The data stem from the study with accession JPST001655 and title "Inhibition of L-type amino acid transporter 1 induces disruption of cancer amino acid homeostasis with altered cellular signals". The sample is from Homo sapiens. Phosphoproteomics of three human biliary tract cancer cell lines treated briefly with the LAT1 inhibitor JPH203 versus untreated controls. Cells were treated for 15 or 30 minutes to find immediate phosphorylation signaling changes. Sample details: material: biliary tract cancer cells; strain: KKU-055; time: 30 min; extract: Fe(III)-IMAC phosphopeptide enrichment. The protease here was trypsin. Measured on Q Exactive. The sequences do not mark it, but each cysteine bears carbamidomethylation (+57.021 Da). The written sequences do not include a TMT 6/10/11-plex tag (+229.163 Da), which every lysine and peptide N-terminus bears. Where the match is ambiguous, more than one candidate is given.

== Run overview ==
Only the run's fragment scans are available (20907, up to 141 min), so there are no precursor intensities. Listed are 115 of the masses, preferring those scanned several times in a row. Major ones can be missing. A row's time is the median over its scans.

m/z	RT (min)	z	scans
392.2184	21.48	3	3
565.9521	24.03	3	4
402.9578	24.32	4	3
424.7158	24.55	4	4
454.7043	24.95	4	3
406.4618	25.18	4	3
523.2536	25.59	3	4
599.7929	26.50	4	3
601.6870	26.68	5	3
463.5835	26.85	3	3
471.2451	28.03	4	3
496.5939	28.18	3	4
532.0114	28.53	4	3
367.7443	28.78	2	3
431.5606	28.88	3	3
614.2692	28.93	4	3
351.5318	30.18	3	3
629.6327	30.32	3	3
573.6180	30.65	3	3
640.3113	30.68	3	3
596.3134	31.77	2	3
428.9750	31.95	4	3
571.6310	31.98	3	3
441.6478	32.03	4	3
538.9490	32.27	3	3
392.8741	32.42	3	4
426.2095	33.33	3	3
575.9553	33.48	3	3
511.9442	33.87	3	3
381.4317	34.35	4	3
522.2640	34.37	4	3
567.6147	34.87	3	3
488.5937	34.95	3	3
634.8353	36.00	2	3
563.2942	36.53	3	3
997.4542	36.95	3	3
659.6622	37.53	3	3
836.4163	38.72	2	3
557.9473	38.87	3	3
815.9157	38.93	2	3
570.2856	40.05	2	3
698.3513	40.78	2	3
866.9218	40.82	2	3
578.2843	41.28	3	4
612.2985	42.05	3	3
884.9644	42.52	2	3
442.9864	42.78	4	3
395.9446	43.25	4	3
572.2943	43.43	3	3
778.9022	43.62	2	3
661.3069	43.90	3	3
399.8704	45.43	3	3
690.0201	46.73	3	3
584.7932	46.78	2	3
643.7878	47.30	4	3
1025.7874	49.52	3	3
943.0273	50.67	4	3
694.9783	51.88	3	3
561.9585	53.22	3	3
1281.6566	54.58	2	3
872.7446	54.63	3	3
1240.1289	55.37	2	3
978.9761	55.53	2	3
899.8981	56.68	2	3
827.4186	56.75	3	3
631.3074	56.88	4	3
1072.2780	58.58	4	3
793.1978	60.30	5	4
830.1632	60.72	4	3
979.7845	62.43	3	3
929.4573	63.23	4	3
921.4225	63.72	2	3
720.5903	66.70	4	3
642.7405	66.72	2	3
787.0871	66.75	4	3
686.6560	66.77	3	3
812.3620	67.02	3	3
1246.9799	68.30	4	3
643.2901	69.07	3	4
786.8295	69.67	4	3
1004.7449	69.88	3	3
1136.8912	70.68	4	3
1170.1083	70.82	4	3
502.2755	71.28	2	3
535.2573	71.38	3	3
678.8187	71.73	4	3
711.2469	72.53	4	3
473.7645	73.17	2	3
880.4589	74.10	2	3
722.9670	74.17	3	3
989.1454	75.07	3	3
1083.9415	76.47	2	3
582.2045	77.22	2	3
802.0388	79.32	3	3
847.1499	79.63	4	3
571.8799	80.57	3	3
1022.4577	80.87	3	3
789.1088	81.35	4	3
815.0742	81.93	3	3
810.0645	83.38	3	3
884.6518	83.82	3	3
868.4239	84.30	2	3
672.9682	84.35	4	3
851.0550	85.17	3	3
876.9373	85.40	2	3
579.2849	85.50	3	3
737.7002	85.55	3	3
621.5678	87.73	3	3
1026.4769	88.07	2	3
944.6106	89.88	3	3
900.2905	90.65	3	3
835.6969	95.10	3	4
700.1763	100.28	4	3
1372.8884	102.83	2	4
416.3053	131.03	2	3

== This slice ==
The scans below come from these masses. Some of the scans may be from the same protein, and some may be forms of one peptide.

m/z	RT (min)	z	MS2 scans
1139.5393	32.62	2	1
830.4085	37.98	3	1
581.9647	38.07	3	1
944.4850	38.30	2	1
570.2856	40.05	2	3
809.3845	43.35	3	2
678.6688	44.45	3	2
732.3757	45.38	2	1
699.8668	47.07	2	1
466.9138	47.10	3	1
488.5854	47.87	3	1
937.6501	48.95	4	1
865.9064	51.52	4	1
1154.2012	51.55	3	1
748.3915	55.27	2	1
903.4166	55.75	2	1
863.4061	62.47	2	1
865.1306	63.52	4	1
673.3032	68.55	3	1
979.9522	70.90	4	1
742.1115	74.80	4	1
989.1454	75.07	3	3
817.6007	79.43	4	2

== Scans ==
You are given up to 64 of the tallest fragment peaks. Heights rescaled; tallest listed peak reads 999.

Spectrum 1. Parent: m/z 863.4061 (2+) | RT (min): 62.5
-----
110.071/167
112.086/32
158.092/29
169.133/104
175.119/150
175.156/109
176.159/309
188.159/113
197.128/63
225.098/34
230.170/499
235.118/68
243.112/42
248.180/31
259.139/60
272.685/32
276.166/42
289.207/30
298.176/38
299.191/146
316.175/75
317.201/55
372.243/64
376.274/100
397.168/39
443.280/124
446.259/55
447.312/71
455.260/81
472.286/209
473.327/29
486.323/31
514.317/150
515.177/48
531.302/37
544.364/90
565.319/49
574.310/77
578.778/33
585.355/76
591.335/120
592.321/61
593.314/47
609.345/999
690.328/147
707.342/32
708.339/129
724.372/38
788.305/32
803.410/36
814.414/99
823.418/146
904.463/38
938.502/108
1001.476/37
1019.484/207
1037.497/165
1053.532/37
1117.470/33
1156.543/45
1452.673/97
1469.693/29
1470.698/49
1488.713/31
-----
Identified fragments: H immonium = 110.071; R-NH3 immonium = 112.086; y1-NH3 = 158.092; internal PV-CO = 169.133; y1 = 175.119; internal PV = 197.128; whole tag = 230.170; internal HP = 235.118; y2-NH3 = 259.139; y2 = 276.166; internal PVT = 298.176; b1 = 397.168; b2-H3PO4 = 446.259; y4-NH3 = 455.260; y4 = 472.286; b8-H3PO4++ = 578.778; y5-H2O = 591.335; y5-NH3 = 592.321; y5 = 609.345; b4-H3PO4 = 690.328; y6-NH3 = 707.342; y6 = 724.372; b4 = 788.305; b5-H3PO4 = 803.410; precursor-H3PO4++ = 814.414; b6-H3PO4 = 904.463; y8 = 938.502; b7-H3PO4 = 1019.484; y9 = 1053.532; b7 = 1117.470; b8-H3PO4 = 1156.543
Shortlist:
1) S[Phospho]FEDLTDHPVTR (firm, 99%)
Source protein: Disintegrin and metalloproteinase domain-containing protein 17 (ADAM17, P78536)

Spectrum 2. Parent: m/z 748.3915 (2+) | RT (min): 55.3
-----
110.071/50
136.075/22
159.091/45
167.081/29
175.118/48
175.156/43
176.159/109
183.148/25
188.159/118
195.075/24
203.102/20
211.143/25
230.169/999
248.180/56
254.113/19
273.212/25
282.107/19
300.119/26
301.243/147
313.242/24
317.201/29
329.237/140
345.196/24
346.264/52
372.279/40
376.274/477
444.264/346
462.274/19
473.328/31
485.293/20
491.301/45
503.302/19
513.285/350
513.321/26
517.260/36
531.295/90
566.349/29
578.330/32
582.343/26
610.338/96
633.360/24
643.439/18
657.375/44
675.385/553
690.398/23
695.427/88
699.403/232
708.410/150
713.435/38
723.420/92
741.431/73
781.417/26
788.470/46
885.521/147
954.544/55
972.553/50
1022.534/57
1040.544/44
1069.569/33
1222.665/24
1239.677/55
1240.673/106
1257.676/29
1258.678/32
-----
Identified fragments: internal PL-CO = 183.148; internal PL = 211.143; whole tag = 230.169; internal PSD-H2O = 282.107; internal PSD = 300.119; a1 = 301.243; b1 = 329.237; y1 = 376.274; b2 = 444.264; y2 = 491.301; b3-H3PO4 = 513.285; y3 = 578.330; b4-H3PO4 = 610.338; y4-H2O = 657.375; y4 = 675.385; precursor-H3PO4++ = 699.403; b5-H3PO4 = 723.420; y5 = 788.470; y6 = 885.521; y7-H3PO4 = 954.544; b8-H3PO4 = 1022.534; y8-H3PO4 = 1069.569
Shortlist:
1) VDS[Phospho]PLPSDK (firm, 99%)
Source protein: Transmembrane protein 115 (TMEM115, Q12893)

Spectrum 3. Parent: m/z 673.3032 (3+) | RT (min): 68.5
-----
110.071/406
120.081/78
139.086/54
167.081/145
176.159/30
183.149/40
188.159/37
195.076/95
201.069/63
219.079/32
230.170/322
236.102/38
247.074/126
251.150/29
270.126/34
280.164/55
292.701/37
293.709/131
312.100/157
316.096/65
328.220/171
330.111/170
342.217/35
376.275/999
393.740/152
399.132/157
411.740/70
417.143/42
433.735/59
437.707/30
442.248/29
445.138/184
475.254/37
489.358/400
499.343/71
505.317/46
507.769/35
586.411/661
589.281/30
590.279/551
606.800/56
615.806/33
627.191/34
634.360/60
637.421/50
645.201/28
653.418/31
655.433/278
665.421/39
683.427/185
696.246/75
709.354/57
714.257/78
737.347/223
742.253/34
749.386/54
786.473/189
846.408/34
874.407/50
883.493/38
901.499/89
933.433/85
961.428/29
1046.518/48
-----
Identified fragments: H immonium = 110.071; F immonium = 120.081; whole tag = 230.170; y1 = 376.275; b5++ = 437.707; b2 = 475.254; y2 = 505.317; b3 = 590.279; y3 = 634.360; a4 = 709.354; b4 = 737.347; y4 = 749.386; y5-H2O = 846.408; b5 = 874.407; y6-H3PO4 = 933.433; y7-H3PO4 = 1046.518
Shortlist:
1) MNDFHIS[Phospho]DDEEK (firm, 99%)
Source protein: Microtubule-associated protein 9 (MAP9, Q49MG5)

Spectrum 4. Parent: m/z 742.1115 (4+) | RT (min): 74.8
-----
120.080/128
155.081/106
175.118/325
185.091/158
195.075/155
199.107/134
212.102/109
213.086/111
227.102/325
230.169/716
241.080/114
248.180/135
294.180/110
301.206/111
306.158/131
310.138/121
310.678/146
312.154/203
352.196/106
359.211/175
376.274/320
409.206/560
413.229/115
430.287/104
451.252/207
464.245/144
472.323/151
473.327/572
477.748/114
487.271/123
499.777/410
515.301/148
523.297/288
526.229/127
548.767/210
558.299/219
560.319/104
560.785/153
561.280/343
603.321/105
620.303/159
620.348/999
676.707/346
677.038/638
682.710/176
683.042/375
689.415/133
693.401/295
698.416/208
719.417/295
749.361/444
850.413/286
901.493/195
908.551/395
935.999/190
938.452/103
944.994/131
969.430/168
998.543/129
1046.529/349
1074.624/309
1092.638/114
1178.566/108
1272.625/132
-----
Identified fragments: F immonium = 120.080; y1 = 175.118; whole tag = 230.169; internal PPV = 294.180; y6++ = 310.678; internal PVD = 312.154; y3-NH3 = 352.196; b1 = 359.211; internal PPVD = 409.206; b2 = 487.271; y5 = 523.297; y6-NH3 = 603.321; internal PPVDPN = 620.303; y6 = 620.348; y7 = 719.417; b4 = 749.361; b5 = 850.413; b7-H3PO4 = 1046.529; b9-H3PO4 = 1272.625
Shortlist:
1) EQFDTLT[Phospho]PEPPVDPNQEVPPGPPR (good, 85%)
Source protein: La-related protein 1 (LARP1, Q6PKG0)

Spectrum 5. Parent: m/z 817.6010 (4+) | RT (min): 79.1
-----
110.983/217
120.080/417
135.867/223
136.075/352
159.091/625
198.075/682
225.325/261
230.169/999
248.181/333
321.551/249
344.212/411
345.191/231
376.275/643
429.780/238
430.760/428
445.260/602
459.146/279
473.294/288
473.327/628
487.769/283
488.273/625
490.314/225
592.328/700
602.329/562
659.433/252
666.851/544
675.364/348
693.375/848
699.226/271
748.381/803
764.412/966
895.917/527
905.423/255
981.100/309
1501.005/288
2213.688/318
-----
Identified fragments: F immonium = 120.080; Y immonium = 136.075; W immonium = 159.091; whole tag = 230.169; b1 = 344.212; y1 = 376.275; y5++ = 430.760; b2 = 445.260; y2-NH3 = 473.294; y6++ = 488.273; y2 = 490.314; b3 = 592.328; y8++ = 602.329; y9++ = 666.851; b4-H2O = 675.364; b4 = 693.375; y10++ = 748.381; b5 = 764.412
Shortlist:
1) NTFTAWS[Phospho]DEES[Phospho]DYEIDDRDVNK (good, 95%)
Source protein: La-related protein 1 (LARP1, Q6PKG0)

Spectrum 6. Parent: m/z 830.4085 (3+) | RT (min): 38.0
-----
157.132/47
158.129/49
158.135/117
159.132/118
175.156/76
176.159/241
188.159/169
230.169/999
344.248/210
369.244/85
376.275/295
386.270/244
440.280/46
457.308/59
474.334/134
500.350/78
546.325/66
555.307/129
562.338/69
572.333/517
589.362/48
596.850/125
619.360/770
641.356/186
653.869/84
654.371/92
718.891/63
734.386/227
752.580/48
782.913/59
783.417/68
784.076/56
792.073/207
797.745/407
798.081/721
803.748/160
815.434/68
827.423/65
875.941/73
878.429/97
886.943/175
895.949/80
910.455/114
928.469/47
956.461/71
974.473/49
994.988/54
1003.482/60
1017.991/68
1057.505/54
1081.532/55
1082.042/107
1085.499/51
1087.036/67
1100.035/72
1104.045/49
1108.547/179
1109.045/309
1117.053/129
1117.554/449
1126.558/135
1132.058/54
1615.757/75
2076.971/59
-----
Identified fragments: whole tag = 230.169; y1 = 376.275; b1 = 386.270; b2-NH3 = 440.280; b2 = 457.308; y6++ = 546.325; b3-NH3 = 555.307; y3 = 562.338; b3 = 572.333; y4 = 619.360; b4-H2O = 641.356; y5 = 734.386; precursor-H3PO4+++ = 797.745; precursor-H3PO4+++ isotope = 798.081; b6-H2O = 827.423; b12-H3PO4++ = 886.943; y13-H3PO4++ = 910.455; b7-H2O = 956.461; b7 = 974.473; y15-H3PO4++ = 1003.482; b8-H2O = 1085.499
Shortlist:
1) RADSGEEENT[Phospho]KN[Deamidated]GGEK (good, 90%)
Source protein: Protein PBDC1 (PBDC1, Q9BVG4)

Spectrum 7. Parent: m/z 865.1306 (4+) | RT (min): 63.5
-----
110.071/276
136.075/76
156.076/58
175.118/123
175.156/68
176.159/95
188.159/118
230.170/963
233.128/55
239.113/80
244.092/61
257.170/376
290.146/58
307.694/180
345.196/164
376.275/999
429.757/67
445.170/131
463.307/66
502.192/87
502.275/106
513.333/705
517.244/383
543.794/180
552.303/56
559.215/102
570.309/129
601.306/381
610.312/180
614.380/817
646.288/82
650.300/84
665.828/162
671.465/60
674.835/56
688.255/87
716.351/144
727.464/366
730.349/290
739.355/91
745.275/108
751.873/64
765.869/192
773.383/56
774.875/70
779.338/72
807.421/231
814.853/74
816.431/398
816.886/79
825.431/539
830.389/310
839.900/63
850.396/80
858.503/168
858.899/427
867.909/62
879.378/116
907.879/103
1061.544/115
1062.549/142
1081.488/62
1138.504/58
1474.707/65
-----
Identified fragments: H immonium = 110.071; Y immonium = 136.075; whole tag = 230.170; internal TH = 239.113; internal NE = 244.092; y2++ = 257.170; y3++ = 307.694; b1 = 345.196; y1 = 376.275; y5++ = 429.757; b5++ = 502.275; y2 = 513.333; b3 = 517.244; b6-H3PO4++ = 543.794; b7-H3PO4++ = 601.306; y3 = 614.380; b4 = 646.288; b7++ = 650.300; b8-H3PO4++ = 665.828; y4 = 727.464; b9-H3PO4++ = 730.349; b10-H3PO4++ = 765.869; y11-H3PO4++ = 773.383; b9++ = 779.338; b10++ = 814.853; b11-H3PO4++ = 830.389; y5 = 858.503; b12-H3PO4++ = 858.899; b11++ = 879.378
Shortlist:
1) DGDEKT[Phospho]DEEAEGPYS[Phospho]DNEMLTHK (good, 90%)
2) DGDEKT[Phospho]DEEAEGPY[Phospho]SDNEMLTHK (speculative, 10%)
These differ only in where the modification sits.
Source protein: Receptor expression-enhancing protein 3 (REEP3, Q6NUK4)

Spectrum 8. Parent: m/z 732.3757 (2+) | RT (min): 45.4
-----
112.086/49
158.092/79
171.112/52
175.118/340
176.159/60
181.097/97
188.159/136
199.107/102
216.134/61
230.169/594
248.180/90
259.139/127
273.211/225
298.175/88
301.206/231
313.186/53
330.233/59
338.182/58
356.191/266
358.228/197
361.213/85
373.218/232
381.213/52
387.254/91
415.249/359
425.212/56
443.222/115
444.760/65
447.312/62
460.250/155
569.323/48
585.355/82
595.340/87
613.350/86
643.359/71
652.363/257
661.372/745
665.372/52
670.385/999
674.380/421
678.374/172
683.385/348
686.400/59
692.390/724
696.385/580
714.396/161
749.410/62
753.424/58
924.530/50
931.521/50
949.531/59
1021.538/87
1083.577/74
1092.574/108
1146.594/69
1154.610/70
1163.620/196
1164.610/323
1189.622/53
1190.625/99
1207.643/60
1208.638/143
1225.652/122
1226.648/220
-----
Identified fragments: R-NH3 immonium = 112.086; y1-NH3 = 158.092; internal PT-CO = 171.112; y1 = 175.118; internal PT-H2O = 181.097; internal PT = 199.107; whole tag = 230.169; y2-NH3 = 259.139; a1 = 273.211; internal PLS = 298.175; b1 = 301.206; a2 = 330.233; y3-NH3 = 356.191; b2 = 358.228; y3 = 373.218; a3 = 387.254; b3 = 415.249; y4-NH3 = 443.222; y4 = 460.250; a5 = 585.355; b5-H2O = 595.340; b5 = 613.350; y6 = 670.385; precursor-H3PO4++ = 683.385; b6-H3PO4 = 696.385; y7-H3PO4 = 753.424
Shortlist:
1) AGGPTT[Phospho]PLSPTR (firm, 98%)
Source protein: Lamin-B1 (LMNB1, P20700)

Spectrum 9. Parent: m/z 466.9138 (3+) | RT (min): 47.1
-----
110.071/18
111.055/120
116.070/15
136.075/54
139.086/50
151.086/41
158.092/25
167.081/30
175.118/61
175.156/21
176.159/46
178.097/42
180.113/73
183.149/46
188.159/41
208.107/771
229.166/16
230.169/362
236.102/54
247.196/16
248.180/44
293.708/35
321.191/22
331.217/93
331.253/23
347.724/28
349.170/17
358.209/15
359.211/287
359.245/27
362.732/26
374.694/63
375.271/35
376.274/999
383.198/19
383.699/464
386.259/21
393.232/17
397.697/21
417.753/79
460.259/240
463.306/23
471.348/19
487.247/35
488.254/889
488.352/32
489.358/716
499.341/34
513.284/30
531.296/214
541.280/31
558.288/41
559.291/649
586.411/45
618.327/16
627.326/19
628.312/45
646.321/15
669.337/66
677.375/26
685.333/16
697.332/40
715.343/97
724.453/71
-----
Identified fragments: whole tag = 230.169; y3++ = 293.708; a1 = 331.217; b1 = 359.211; y1-NH3 = 359.245; y1 = 376.274; a2 = 460.259; y2-H2O = 471.348; b2 = 488.254; y2 = 489.358; a3 = 531.296; b3-H2O = 541.280; b3 = 559.291; y3 = 586.411; a4 = 618.327; b4-H2O = 628.312; b4 = 646.321; b5-H3PO4 = 715.343
Shortlist:
1) EEASS[Phospho]PLK (good, 95%)
Source protein: Arginine-glutamic acid dipeptide repeats protein (RERE, Q9P2R6)

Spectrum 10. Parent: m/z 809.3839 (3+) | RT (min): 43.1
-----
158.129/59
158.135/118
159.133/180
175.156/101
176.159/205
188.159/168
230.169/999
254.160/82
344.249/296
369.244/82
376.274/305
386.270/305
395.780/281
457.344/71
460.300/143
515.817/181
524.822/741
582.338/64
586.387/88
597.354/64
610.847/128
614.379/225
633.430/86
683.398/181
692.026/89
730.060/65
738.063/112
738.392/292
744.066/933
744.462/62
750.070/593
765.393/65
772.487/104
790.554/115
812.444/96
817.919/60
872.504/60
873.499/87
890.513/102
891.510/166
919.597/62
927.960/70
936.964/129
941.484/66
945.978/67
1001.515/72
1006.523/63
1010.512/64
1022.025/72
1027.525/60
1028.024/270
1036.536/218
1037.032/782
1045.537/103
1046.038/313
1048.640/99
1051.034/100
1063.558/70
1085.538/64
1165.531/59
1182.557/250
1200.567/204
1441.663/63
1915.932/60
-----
Identified fragments: whole tag = 230.169; y1 = 376.274; b1 = 386.270; y3++ = 395.780; a2 = 457.344; y4++ = 460.300; y5-H2O++ = 515.817; y5++ = 524.822; y6++ = 582.338; a3 = 586.387; b3-NH3 = 597.354; y7++ = 610.847; b3 = 614.379; b4-H3PO4 = 683.398; y3 = 790.554; b5-H3PO4 = 812.444; y4 = 919.597; b6-H3PO4 = 941.484; y5 = 1048.640
Shortlist:
1) RVES[Phospho]EES[Phospho]GDEEGKK (firm, 99%)
Source protein: Protein phosphatase 1 regulatory subunit 7 (PPP1R7, Q15435)

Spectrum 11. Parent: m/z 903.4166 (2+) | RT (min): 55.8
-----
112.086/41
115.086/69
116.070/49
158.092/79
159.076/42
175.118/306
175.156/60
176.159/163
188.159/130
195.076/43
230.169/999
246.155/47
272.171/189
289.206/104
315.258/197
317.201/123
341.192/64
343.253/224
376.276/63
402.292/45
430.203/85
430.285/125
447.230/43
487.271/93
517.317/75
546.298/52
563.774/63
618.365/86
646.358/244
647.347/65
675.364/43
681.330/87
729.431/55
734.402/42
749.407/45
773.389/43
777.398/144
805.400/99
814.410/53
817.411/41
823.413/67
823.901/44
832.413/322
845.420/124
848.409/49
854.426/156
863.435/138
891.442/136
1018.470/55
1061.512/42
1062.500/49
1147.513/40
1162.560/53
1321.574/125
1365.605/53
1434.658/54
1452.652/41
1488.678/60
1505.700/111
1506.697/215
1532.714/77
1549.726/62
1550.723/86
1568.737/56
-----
Identified fragments: R-NH3 immonium = 112.086; y1-NH3 = 158.092; y1 = 175.118; whole tag = 230.169; y2 = 246.155; a1 = 315.258; b1 = 343.253; a2 = 402.292; y4-NH3 = 430.203; b2 = 430.285; y4 = 447.230; b3 = 517.317; y5 = 546.298; a4 = 618.365; b4 = 646.358; y6 = 647.347; a5 = 749.407; b5 = 777.398; y8-H3PO4 = 817.411; precursor-H3PO4++ = 854.426; b6 = 891.442; b8-H3PO4 = 1061.512; y10-H3PO4 = 1062.500; b9-H3PO4 = 1162.560; y13-H3PO4 = 1365.605
Shortlist:
1) LSSEMNTS[Phospho]TVNSAR (fair, 75%)
2) LSSEMNT[Phospho]STVNSAR (speculative, 20%)
These differ only in where the modification sits.
Source protein: Lamin-B1 (LMNB1, P20700)

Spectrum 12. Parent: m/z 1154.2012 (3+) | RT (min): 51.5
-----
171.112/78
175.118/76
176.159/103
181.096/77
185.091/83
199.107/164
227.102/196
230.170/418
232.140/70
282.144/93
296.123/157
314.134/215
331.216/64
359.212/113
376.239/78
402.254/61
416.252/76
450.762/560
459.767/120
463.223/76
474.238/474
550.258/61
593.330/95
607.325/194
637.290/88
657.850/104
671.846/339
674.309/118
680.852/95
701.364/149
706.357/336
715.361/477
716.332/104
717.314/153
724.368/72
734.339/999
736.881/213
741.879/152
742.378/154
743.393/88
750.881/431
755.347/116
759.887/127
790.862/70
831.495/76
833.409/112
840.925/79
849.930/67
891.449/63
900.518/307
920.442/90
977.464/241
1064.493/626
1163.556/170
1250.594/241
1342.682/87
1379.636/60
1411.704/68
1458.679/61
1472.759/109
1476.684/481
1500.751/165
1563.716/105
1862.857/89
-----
Identified fragments: internal PT-CO = 171.112; y1 = 175.118; internal PT-H2O = 181.096; internal PS = 185.091; internal PT = 199.107; internal PE = 227.102; whole tag = 230.170; y2 = 232.140; internal PSE-H2O = 296.123; internal PSE = 314.134; a1 = 331.216; b1 = 359.212; b3++ = 416.252; b4-H3PO4++ = 450.762; y5 = 463.223; b2 = 474.238; y6 = 550.258; b7-H3PO4++ = 607.325; y7 = 637.290; b8-H3PO4++ = 671.846; b9-H3PO4++ = 715.361; y8-H2O = 716.332; y8-NH3 = 717.314; y8 = 734.339; b10-H3PO4++ = 750.881; b9-H2O++ = 755.347; b10-H2O++ = 790.862; b3 = 831.495; y9 = 833.409; b12-H3PO4++ = 849.930; b4-H3PO4 = 900.518; y10 = 920.442; y11 = 977.464; y12 = 1064.493; y13 = 1163.556; y14 = 1250.594; b8-H3PO4 = 1342.682; y15 = 1379.636; y16-H2O = 1458.679; y16 = 1476.684; b10-H3PO4 = 1500.751; y17 = 1563.716; y20 = 1862.857
Shortlist:
1) EDKS[Phospho]PSEESAPTTSPESVSGSVPSSGSSGR (good, 90%)
2) EDKSPS[Phospho]EESAPTTSPESVSGSVPSSGSSGR (speculative, 5%)
These differ only in where the modification sits.
Source protein: UV excision repair protein RAD23 homolog A (RAD23A, P54725)

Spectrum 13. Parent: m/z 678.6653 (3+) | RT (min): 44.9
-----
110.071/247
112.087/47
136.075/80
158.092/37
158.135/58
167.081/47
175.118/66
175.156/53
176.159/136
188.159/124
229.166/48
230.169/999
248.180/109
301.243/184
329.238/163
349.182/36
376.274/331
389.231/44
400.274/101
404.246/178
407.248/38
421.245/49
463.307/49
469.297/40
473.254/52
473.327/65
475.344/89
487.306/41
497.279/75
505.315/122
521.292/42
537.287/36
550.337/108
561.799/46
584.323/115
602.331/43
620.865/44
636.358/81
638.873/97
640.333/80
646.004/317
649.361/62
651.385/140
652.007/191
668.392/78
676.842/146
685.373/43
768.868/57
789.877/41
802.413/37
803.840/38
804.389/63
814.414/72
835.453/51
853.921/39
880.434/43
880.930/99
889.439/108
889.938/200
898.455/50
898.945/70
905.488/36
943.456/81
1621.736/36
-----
Identified fragments: R-NH3 immonium = 112.087; whole tag = 230.169; a1 = 301.243; b1 = 329.238; y1 = 376.274; b2 = 400.274; y5++ = 404.246; y2 = 463.307; b3-H2O = 469.297; b3 = 487.306; y7++ = 497.279; y3 = 550.337; y8++ = 561.799; b4-H2O = 584.323; b4 = 602.331; precursor-H3PO4+++ = 646.004; y4 = 651.385; b5-H3PO4 = 685.373; y12-H3PO4++ = 768.868; y13-H3PO4++ = 804.389; b6-H3PO4 = 814.414; y6-NH3 = 905.488; b7-H3PO4 = 943.456
Shortlist:
1) VASDT[Phospho]EEADRTSSK (good, 90%)
2) VAS[Phospho]DTEEADRTSSK (speculative, 10%)
These differ only in where the modification sits.
Source protein: Arginine-glutamic acid dipeptide repeats protein (RERE, Q9P2R6)

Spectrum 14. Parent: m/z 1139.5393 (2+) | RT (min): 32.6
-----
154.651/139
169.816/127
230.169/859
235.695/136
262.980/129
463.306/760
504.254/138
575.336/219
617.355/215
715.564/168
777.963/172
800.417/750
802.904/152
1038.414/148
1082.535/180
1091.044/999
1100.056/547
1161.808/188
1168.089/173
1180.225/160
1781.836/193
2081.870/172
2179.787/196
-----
Identified fragments: whole tag = 230.169; y2 = 463.306; b4 = 617.355; b6-H3PO4 = 800.417
Shortlist:
1) SSGRNS[Phospho]PSAASTSSNDSK (tentative, 45%)
Source protein: Arginine-glutamic acid dipeptide repeats protein (RERE, Q9P2R6), if the peptide is right

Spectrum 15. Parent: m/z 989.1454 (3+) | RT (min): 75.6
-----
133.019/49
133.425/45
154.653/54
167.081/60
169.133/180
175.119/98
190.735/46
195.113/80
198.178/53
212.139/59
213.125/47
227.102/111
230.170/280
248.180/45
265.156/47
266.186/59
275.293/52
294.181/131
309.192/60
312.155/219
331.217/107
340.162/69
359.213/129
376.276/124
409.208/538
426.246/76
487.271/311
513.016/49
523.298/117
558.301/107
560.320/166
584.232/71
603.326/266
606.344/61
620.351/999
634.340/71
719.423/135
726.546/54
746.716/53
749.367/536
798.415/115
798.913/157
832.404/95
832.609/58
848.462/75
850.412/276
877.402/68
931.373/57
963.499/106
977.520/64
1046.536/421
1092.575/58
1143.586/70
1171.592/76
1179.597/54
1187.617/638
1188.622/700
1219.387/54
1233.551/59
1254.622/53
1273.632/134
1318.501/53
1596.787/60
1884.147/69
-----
Same neutral mass as scan 4, at another charge. Recurring here: scan 4's b1, b2, b4, b5, y1, y5, y6 and y7.
Identified fragments: y1 = 175.119; internal PP = 195.113; internal PE = 227.102; whole tag = 230.170; internal PPV = 294.181; internal PVD = 312.155; a1 = 331.217; internal PNQ = 340.162; b1 = 359.213; internal PPVD = 409.208; y4 = 426.246; b2 = 487.271; y5 = 523.298; y6-NH3 = 603.326; a3 = 606.344; y6 = 620.351; b3 = 634.340; y7 = 719.423; b4 = 749.367; y15++ = 798.415; y15++ isotope = 798.913; b5-H2O = 832.404; y8 = 848.462; b5 = 850.412; b6 = 963.499; b7-H3PO4 = 1046.536; b8-H3PO4 = 1143.586; y11 = 1187.617; y11 isotope = 1188.622
Shortlist:
1) EQFDTLT[Phospho]PEPPVDPNQEVPPGPPR (firm, 98%)
Source protein: La-related protein 1 (LARP1, Q6PKG0)

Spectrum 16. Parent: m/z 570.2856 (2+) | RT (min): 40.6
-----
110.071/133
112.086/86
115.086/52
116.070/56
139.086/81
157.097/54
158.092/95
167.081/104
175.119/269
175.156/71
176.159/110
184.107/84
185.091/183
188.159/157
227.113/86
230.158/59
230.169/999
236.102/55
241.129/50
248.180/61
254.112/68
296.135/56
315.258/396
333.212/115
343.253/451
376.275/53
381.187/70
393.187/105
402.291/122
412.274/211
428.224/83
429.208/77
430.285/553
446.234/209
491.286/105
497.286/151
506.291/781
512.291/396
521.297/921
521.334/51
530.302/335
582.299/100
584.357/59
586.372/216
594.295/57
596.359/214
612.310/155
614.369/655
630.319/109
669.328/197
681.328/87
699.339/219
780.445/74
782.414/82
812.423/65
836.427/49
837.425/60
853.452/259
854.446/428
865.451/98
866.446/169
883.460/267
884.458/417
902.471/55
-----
Identified fragments: R-NH3 immonium = 112.086; y1-NH3 = 158.092; y1 = 175.119; whole tag = 230.169; a1 = 315.258; b1 = 343.253; a2 = 402.291; b2-H2O = 412.274; y4-H2O = 428.224; y4-NH3 = 429.208; b2 = 430.285; y4 = 446.234; precursor-H3PO4++ = 521.297; b4-H3PO4 = 596.359; y6-H3PO4 = 612.310; y7-H3PO4 = 699.339; b6-H3PO4 = 780.445
Shortlist:
1) LSPS[Phospho]PSSR (fair, 80%)
2) LS[Phospho]PSPSSR (speculative, 10%)
These differ only in where the modification sits.
Source protein: Lamin-B1 (LMNB1, P20700) (or a close relative)

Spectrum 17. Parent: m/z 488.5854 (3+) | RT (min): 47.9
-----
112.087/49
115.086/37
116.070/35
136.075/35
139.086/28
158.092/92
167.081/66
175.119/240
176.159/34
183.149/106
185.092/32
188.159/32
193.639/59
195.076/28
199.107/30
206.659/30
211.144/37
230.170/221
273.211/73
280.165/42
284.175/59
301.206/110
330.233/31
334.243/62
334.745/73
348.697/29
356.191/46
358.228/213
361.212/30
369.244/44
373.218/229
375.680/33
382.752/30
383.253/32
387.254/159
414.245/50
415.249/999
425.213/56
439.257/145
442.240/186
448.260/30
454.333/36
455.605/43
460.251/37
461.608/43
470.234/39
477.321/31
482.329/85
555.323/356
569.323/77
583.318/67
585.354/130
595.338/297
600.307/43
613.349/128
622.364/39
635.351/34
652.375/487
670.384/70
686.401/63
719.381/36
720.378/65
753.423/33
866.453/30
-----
The same neutral mass as scan 8, in a different charge state, but 2 min later. A modification may sit on another residue here, which would move the fragments between the two sites. Recurring here: that scan's b1, b2, b3, b5, y1 and y3.
Identified fragments: R-NH3 immonium = 112.087; y1-NH3 = 158.092; y1 = 175.119; internal PL-CO = 183.149; internal PT = 199.107; internal PL = 211.144; whole tag = 230.170; a1 = 273.211; b1 = 301.206; a2 = 330.233; y3-NH3 = 356.191; b2 = 358.228; y3 = 373.218; y6++ = 375.680; a3 = 387.254; b3 = 415.249; y4-H3PO4 = 442.240; y5-H3PO4 = 555.323; a5 = 585.354; b5-H2O = 595.338; b5 = 613.349; y6-H3PO4 = 652.375; y7-H3PO4 = 753.423
Shortlist:
1) AGGPTTPLS[Phospho]PTR (good, 95%)
Source protein: Lamin-B1 (LMNB1, P20700)

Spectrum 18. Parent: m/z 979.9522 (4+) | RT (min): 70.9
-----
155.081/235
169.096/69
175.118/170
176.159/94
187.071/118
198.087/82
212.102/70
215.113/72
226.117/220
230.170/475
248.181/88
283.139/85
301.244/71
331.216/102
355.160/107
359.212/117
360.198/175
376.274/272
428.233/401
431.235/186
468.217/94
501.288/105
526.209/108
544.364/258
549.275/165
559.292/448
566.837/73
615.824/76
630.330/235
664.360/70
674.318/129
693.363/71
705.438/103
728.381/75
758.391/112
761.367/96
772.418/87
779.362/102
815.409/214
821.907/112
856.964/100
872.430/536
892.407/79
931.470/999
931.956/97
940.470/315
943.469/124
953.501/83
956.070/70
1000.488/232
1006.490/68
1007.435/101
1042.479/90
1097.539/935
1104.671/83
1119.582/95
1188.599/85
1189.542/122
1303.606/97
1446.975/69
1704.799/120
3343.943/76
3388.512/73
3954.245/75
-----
Identified fragments: internal PG = 155.081; internal PA = 169.096; y1 = 175.118; internal EG = 187.071; y2-NH3 = 215.113; internal PGA = 226.117; whole tag = 230.170; internal PGAG = 283.139; a1 = 331.216; internal PGAE = 355.160; b1 = 359.212; y4 = 360.198; b2-H3PO4 = 428.233; y5 = 431.235; b2 = 526.209; y15++ = 549.275; y7 = 559.292; b8-H3PO4++ = 566.837; b8++ = 615.824; y8 = 630.330; internal PRPLQL = 705.438; b11++ = 728.381; y10 = 758.391; b13-H3PO4++ = 772.418; b4 = 779.362; y11 = 815.409; y12 = 872.430; y13 = 943.469; y14 = 1000.488; y15 = 1097.539
Shortlist:
1) ES[Phospho]PRPLQLPGAEGPAIS[Phospho]DGEEGGGEPGAGGGAAGAAGAGR (good, 90%)
Source protein: La-related protein 1 (LARP1, Q6PKG0)

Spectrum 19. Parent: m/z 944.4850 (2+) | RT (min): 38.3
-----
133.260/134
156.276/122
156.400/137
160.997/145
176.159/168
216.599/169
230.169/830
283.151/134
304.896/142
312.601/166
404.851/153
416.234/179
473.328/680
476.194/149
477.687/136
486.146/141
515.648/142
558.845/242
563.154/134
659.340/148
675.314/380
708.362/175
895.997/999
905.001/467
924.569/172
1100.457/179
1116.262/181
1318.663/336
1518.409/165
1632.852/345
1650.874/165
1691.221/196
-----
Identified fragments: whole tag = 230.169; b2 = 416.234; y2 = 473.328; b9-H3PO4++ = 659.340; b5 = 675.314; y8++ = 708.362
Shortlist:
1) GEGSDSKES[Phospho]PK (fair, 80%)
2) GEGSDS[Phospho]KESPK (speculative, 5%)
These differ only in where the modification sits.
Source protein: La-related protein 1 (LARP1, Q6PKG0)

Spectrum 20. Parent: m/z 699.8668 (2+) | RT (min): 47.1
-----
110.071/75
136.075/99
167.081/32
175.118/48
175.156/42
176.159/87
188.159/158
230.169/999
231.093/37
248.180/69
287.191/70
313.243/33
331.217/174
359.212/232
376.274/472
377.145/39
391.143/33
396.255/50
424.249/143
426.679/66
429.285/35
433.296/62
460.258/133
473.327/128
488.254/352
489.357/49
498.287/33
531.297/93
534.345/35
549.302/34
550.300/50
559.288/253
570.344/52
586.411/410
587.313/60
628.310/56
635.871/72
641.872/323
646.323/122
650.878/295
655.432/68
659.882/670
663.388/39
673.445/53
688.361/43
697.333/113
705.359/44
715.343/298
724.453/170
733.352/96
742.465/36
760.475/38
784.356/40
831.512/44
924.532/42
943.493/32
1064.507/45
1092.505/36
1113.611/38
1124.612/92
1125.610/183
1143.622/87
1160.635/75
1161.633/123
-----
Same neutral mass as scan 9, at another charge and at about the same time. The peaks in common include that scan's b1, b2, b3, b4, y1, y2 and y3.
Identified fragments: whole tag = 230.169; a1 = 331.217; b1 = 359.212; y1 = 376.274; a2 = 460.258; b2 = 488.254; y2 = 489.357; a3 = 531.297; b3 = 559.288; y3 = 586.411; b4-H2O = 628.310; b4 = 646.323; precursor-H3PO4++ = 650.878; y4-H3PO4 = 655.432; b5-H3PO4 = 715.343; y5-H3PO4 = 742.465
Shortlist:
1) EEASS[Phospho]PLK (good, 90%)
2) EEAS[Phospho]SPLK (speculative, 5%)
These differ only in where the modification sits.
Source protein: Arginine-glutamic acid dipeptide repeats protein (RERE, Q9P2R6)

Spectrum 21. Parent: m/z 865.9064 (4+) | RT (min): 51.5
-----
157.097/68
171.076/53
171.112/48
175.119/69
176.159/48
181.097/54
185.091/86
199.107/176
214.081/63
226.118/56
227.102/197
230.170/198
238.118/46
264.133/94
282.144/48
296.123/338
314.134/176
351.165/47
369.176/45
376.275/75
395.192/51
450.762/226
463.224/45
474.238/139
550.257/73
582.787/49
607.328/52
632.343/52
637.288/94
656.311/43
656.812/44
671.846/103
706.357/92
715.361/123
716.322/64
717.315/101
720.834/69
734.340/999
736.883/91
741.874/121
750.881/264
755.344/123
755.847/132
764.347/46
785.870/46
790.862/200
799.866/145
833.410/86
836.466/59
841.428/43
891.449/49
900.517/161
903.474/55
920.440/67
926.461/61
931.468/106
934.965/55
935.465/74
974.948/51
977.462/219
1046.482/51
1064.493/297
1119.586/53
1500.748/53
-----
The same neutral mass as scan 12, in a different charge state and at about the same time. The peaks in common include scan 12's y5, y6, y7, y8, y9, y10, y11 and y12.
Identified fragments: internal PS-CO = 157.097; internal PT-CO = 171.112; y1 = 175.119; internal PT-H2O = 181.097; internal PS = 185.091; internal PT = 199.107; internal PE = 227.102; whole tag = 230.170; internal PSE-H2O = 296.123; internal PSE = 314.134; b4-H3PO4++ = 450.762; y5 = 463.224; b2 = 474.238; y6 = 550.257; b6-H2O++ = 582.787; b7-H3PO4++ = 607.328; y7 = 637.288; b7++ = 656.311; b7++ isotope = 656.812; b8-H3PO4++ = 671.846; b9-H3PO4++ = 715.361; y8-NH3 = 717.315; b8++ = 720.834; y8 = 734.340; b10-H3PO4++ = 750.881; b9-H2O++ = 755.344; b9-H2O++ isotope = 755.847; b9++ = 764.347; b10-H2O++ = 790.862; b10++ = 799.866; y9 = 833.410; b4-H3PO4 = 900.517; y10 = 920.440; y11 = 977.462; y12-H2O = 1046.482; y12 = 1064.493; b10-H3PO4 = 1500.748
Shortlist:
1) EDKS[Phospho]PSEESAPTTSPESVSGSVPSSGSSGR (firm, 98%)
Source protein: UV excision repair protein RAD23 homolog A (RAD23A, P54725)

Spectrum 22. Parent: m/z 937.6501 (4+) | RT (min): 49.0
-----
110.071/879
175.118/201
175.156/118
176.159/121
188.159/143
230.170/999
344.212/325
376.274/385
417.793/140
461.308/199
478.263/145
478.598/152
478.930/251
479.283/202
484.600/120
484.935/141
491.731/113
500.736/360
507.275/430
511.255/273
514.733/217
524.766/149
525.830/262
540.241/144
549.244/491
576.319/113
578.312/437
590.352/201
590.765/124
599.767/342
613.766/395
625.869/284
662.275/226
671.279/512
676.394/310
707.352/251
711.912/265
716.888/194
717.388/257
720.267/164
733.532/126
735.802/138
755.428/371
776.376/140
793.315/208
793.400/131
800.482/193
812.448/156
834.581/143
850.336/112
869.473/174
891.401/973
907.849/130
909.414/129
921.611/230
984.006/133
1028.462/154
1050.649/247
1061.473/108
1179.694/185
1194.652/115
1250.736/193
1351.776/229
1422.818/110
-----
Identified fragments: H immonium = 110.071; whole tag = 230.170; b1 = 344.212; y1 = 376.274; y3++ = 417.793; y4++ = 461.308; a2 = 479.283; b2 = 507.275; b7-H3PO4++ = 514.733; y5++ = 525.830; b3 = 578.312; y6++ = 590.352; y7++ = 625.869; y8++ = 676.394; b4 = 707.352; y9++ = 711.912; b10-H3PO4++ = 720.267; y2 = 733.532; y10++ = 755.428; b5-H3PO4 = 776.376; y11++ = 812.448; y3 = 834.581; y12++ = 869.473; b6-H3PO4 = 891.401; y4 = 921.611; y14++ = 984.006; b7-H3PO4 = 1028.462; y5 = 1050.649; y6 = 1179.694; y7 = 1250.736; y8 = 1351.776; y9 = 1422.818
Shortlist:
1) NYAES[Phospho]DHS[Phospho]EDEDNDNNSATAEESTKK (firm, 99%)
Source protein: Arginine-glutamic acid dipeptide repeats protein (RERE, Q9P2R6)

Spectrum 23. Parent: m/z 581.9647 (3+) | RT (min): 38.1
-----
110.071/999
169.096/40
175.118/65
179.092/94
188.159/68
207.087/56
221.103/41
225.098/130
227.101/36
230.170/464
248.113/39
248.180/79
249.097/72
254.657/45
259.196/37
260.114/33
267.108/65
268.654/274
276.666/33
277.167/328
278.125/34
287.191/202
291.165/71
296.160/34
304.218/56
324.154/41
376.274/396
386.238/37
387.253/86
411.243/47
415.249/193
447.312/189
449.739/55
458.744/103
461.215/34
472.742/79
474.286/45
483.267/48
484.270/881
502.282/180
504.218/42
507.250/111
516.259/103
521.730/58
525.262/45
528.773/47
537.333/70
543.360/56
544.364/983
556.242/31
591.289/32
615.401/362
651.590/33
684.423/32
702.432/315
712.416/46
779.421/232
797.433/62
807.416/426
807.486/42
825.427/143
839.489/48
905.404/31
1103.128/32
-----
Identified fragments: H immonium = 110.071; internal AP = 169.096; internal HS-H2O = 207.087; internal HS = 225.098; internal PE = 227.101; whole tag = 230.170; internal EH-H2O = 249.097; a1 = 259.196; internal EH = 267.108; b1 = 287.191; internal PPE = 324.154; y1 = 376.274; a2 = 387.253; y6-H2O++ = 411.243; b2 = 415.249; y2 = 447.312; internal PPEH = 461.215; b7-H3PO4++ = 472.742; b3-H3PO4 = 484.270; b8-H3PO4++ = 516.259; b7++ = 521.730; y3 = 544.364; b8-H2O++ = 556.242; y4 = 615.401; y5-H2O = 684.423; y5 = 702.432; b6-H3PO4 = 807.416; y6 = 839.489
Shortlist:
1) GQS[Phospho]PPEHSAPAK (firm, 99%)
Source protein: La-related protein 1 (LARP1, Q6PKG0)

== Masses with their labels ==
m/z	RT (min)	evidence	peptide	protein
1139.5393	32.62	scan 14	SSGRNS[Phospho]PSAASTSSNDSK (only a guess)	RERE, if the peptide is right
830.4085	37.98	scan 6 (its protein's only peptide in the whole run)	RADSGEEENT[Phospho]KN[Deamidated]GGEK	PBDC1 (rests on one peptide)
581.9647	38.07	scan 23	GQS[Phospho]PPEHSAPAK	LARP1
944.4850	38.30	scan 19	GEGSDSKES[Phospho]PK (site uncertain)	LARP1
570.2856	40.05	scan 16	LSPS[Phospho]PSSR (site uncertain)	LMNB1 (or a close relative)
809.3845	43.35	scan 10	RVES[Phospho]EES[Phospho]GDEEGKK	PPP1R7
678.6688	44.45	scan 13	VASDT[Phospho]EEADRTSSK (site uncertain)	RERE
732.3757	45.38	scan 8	AGGPTT[Phospho]PLSPTR	LMNB1
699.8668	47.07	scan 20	EEASS[Phospho]PLK (site uncertain)	RERE
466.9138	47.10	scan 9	EEASS[Phospho]PLK	RERE
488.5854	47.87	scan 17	AGGPTTPLS[Phospho]PTR	LMNB1
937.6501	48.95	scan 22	NYAES[Phospho]DHS[Phospho]EDEDNDNNSATAEESTKK	RERE
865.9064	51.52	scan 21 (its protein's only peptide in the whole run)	EDKS[Phospho]PSEESAPTTSPESVSGSVPSSGSSGR	RAD23A (rests on one peptide)
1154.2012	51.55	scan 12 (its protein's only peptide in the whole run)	EDKS[Phospho]PSEESAPTTSPESVSGSVPSSGSSGR (site uncertain)	RAD23A (rests on one peptide)
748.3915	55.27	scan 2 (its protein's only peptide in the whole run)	VDS[Phospho]PLPSDK	TMEM115 (rests on one peptide)
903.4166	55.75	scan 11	LSSEMNTS[Phospho]TVNSAR (site uncertain)	LMNB1
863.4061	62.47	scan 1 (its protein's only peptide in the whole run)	S[Phospho]FEDLTDHPVTR	ADAM17 (rests on one peptide)
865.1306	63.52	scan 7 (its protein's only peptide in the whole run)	DGDEKT[Phospho]DEEAEGPYS[Phospho]DNEMLTHK (site uncertain)	REEP3 (rests on one peptide)
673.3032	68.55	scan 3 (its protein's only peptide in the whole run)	MNDFHIS[Phospho]DDEEK	MAP9 (rests on one peptide)
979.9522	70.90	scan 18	ES[Phospho]PRPLQLPGAEGPAIS[Phospho]DGEEGGGEPGAGGGAAGAAGAGR	LARP1
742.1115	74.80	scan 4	EQFDTLT[Phospho]PEPPVDPNQEVPPGPPR	LARP1
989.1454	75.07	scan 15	EQFDTLT[Phospho]PEPPVDPNQEVPPGPPR	LARP1
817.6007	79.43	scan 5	NTFTAWS[Phospho]DEES[Phospho]DYEIDDRDVNK	LARP1

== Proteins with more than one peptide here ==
- Scans 4, 5, 15, 18, 19 and 23: 5 peptides of La-related protein 1 (LARP1, Q6PKG0). These scans cover residues 74-113, 141-152, 212-222, 621-642 and 718-741 of its 1096 residues.
- Scans 8, 11, 16 and 17: 3 peptides of Lamin-B1 (LMNB1, P20700). These scans cover residues 15-26, 277-290 and 390-397 of its 586 residues. 1 of the peptides could also come from a close relative.
- Scans 9, 13, 20 and 22: 3 peptides of Arginine-glutamic acid dipeptide repeats protein (RERE, Q9P2R6). These scans cover residues 49-74, 638-645 and 654-667 of its 1566 residues. Scan 14 may belong here too.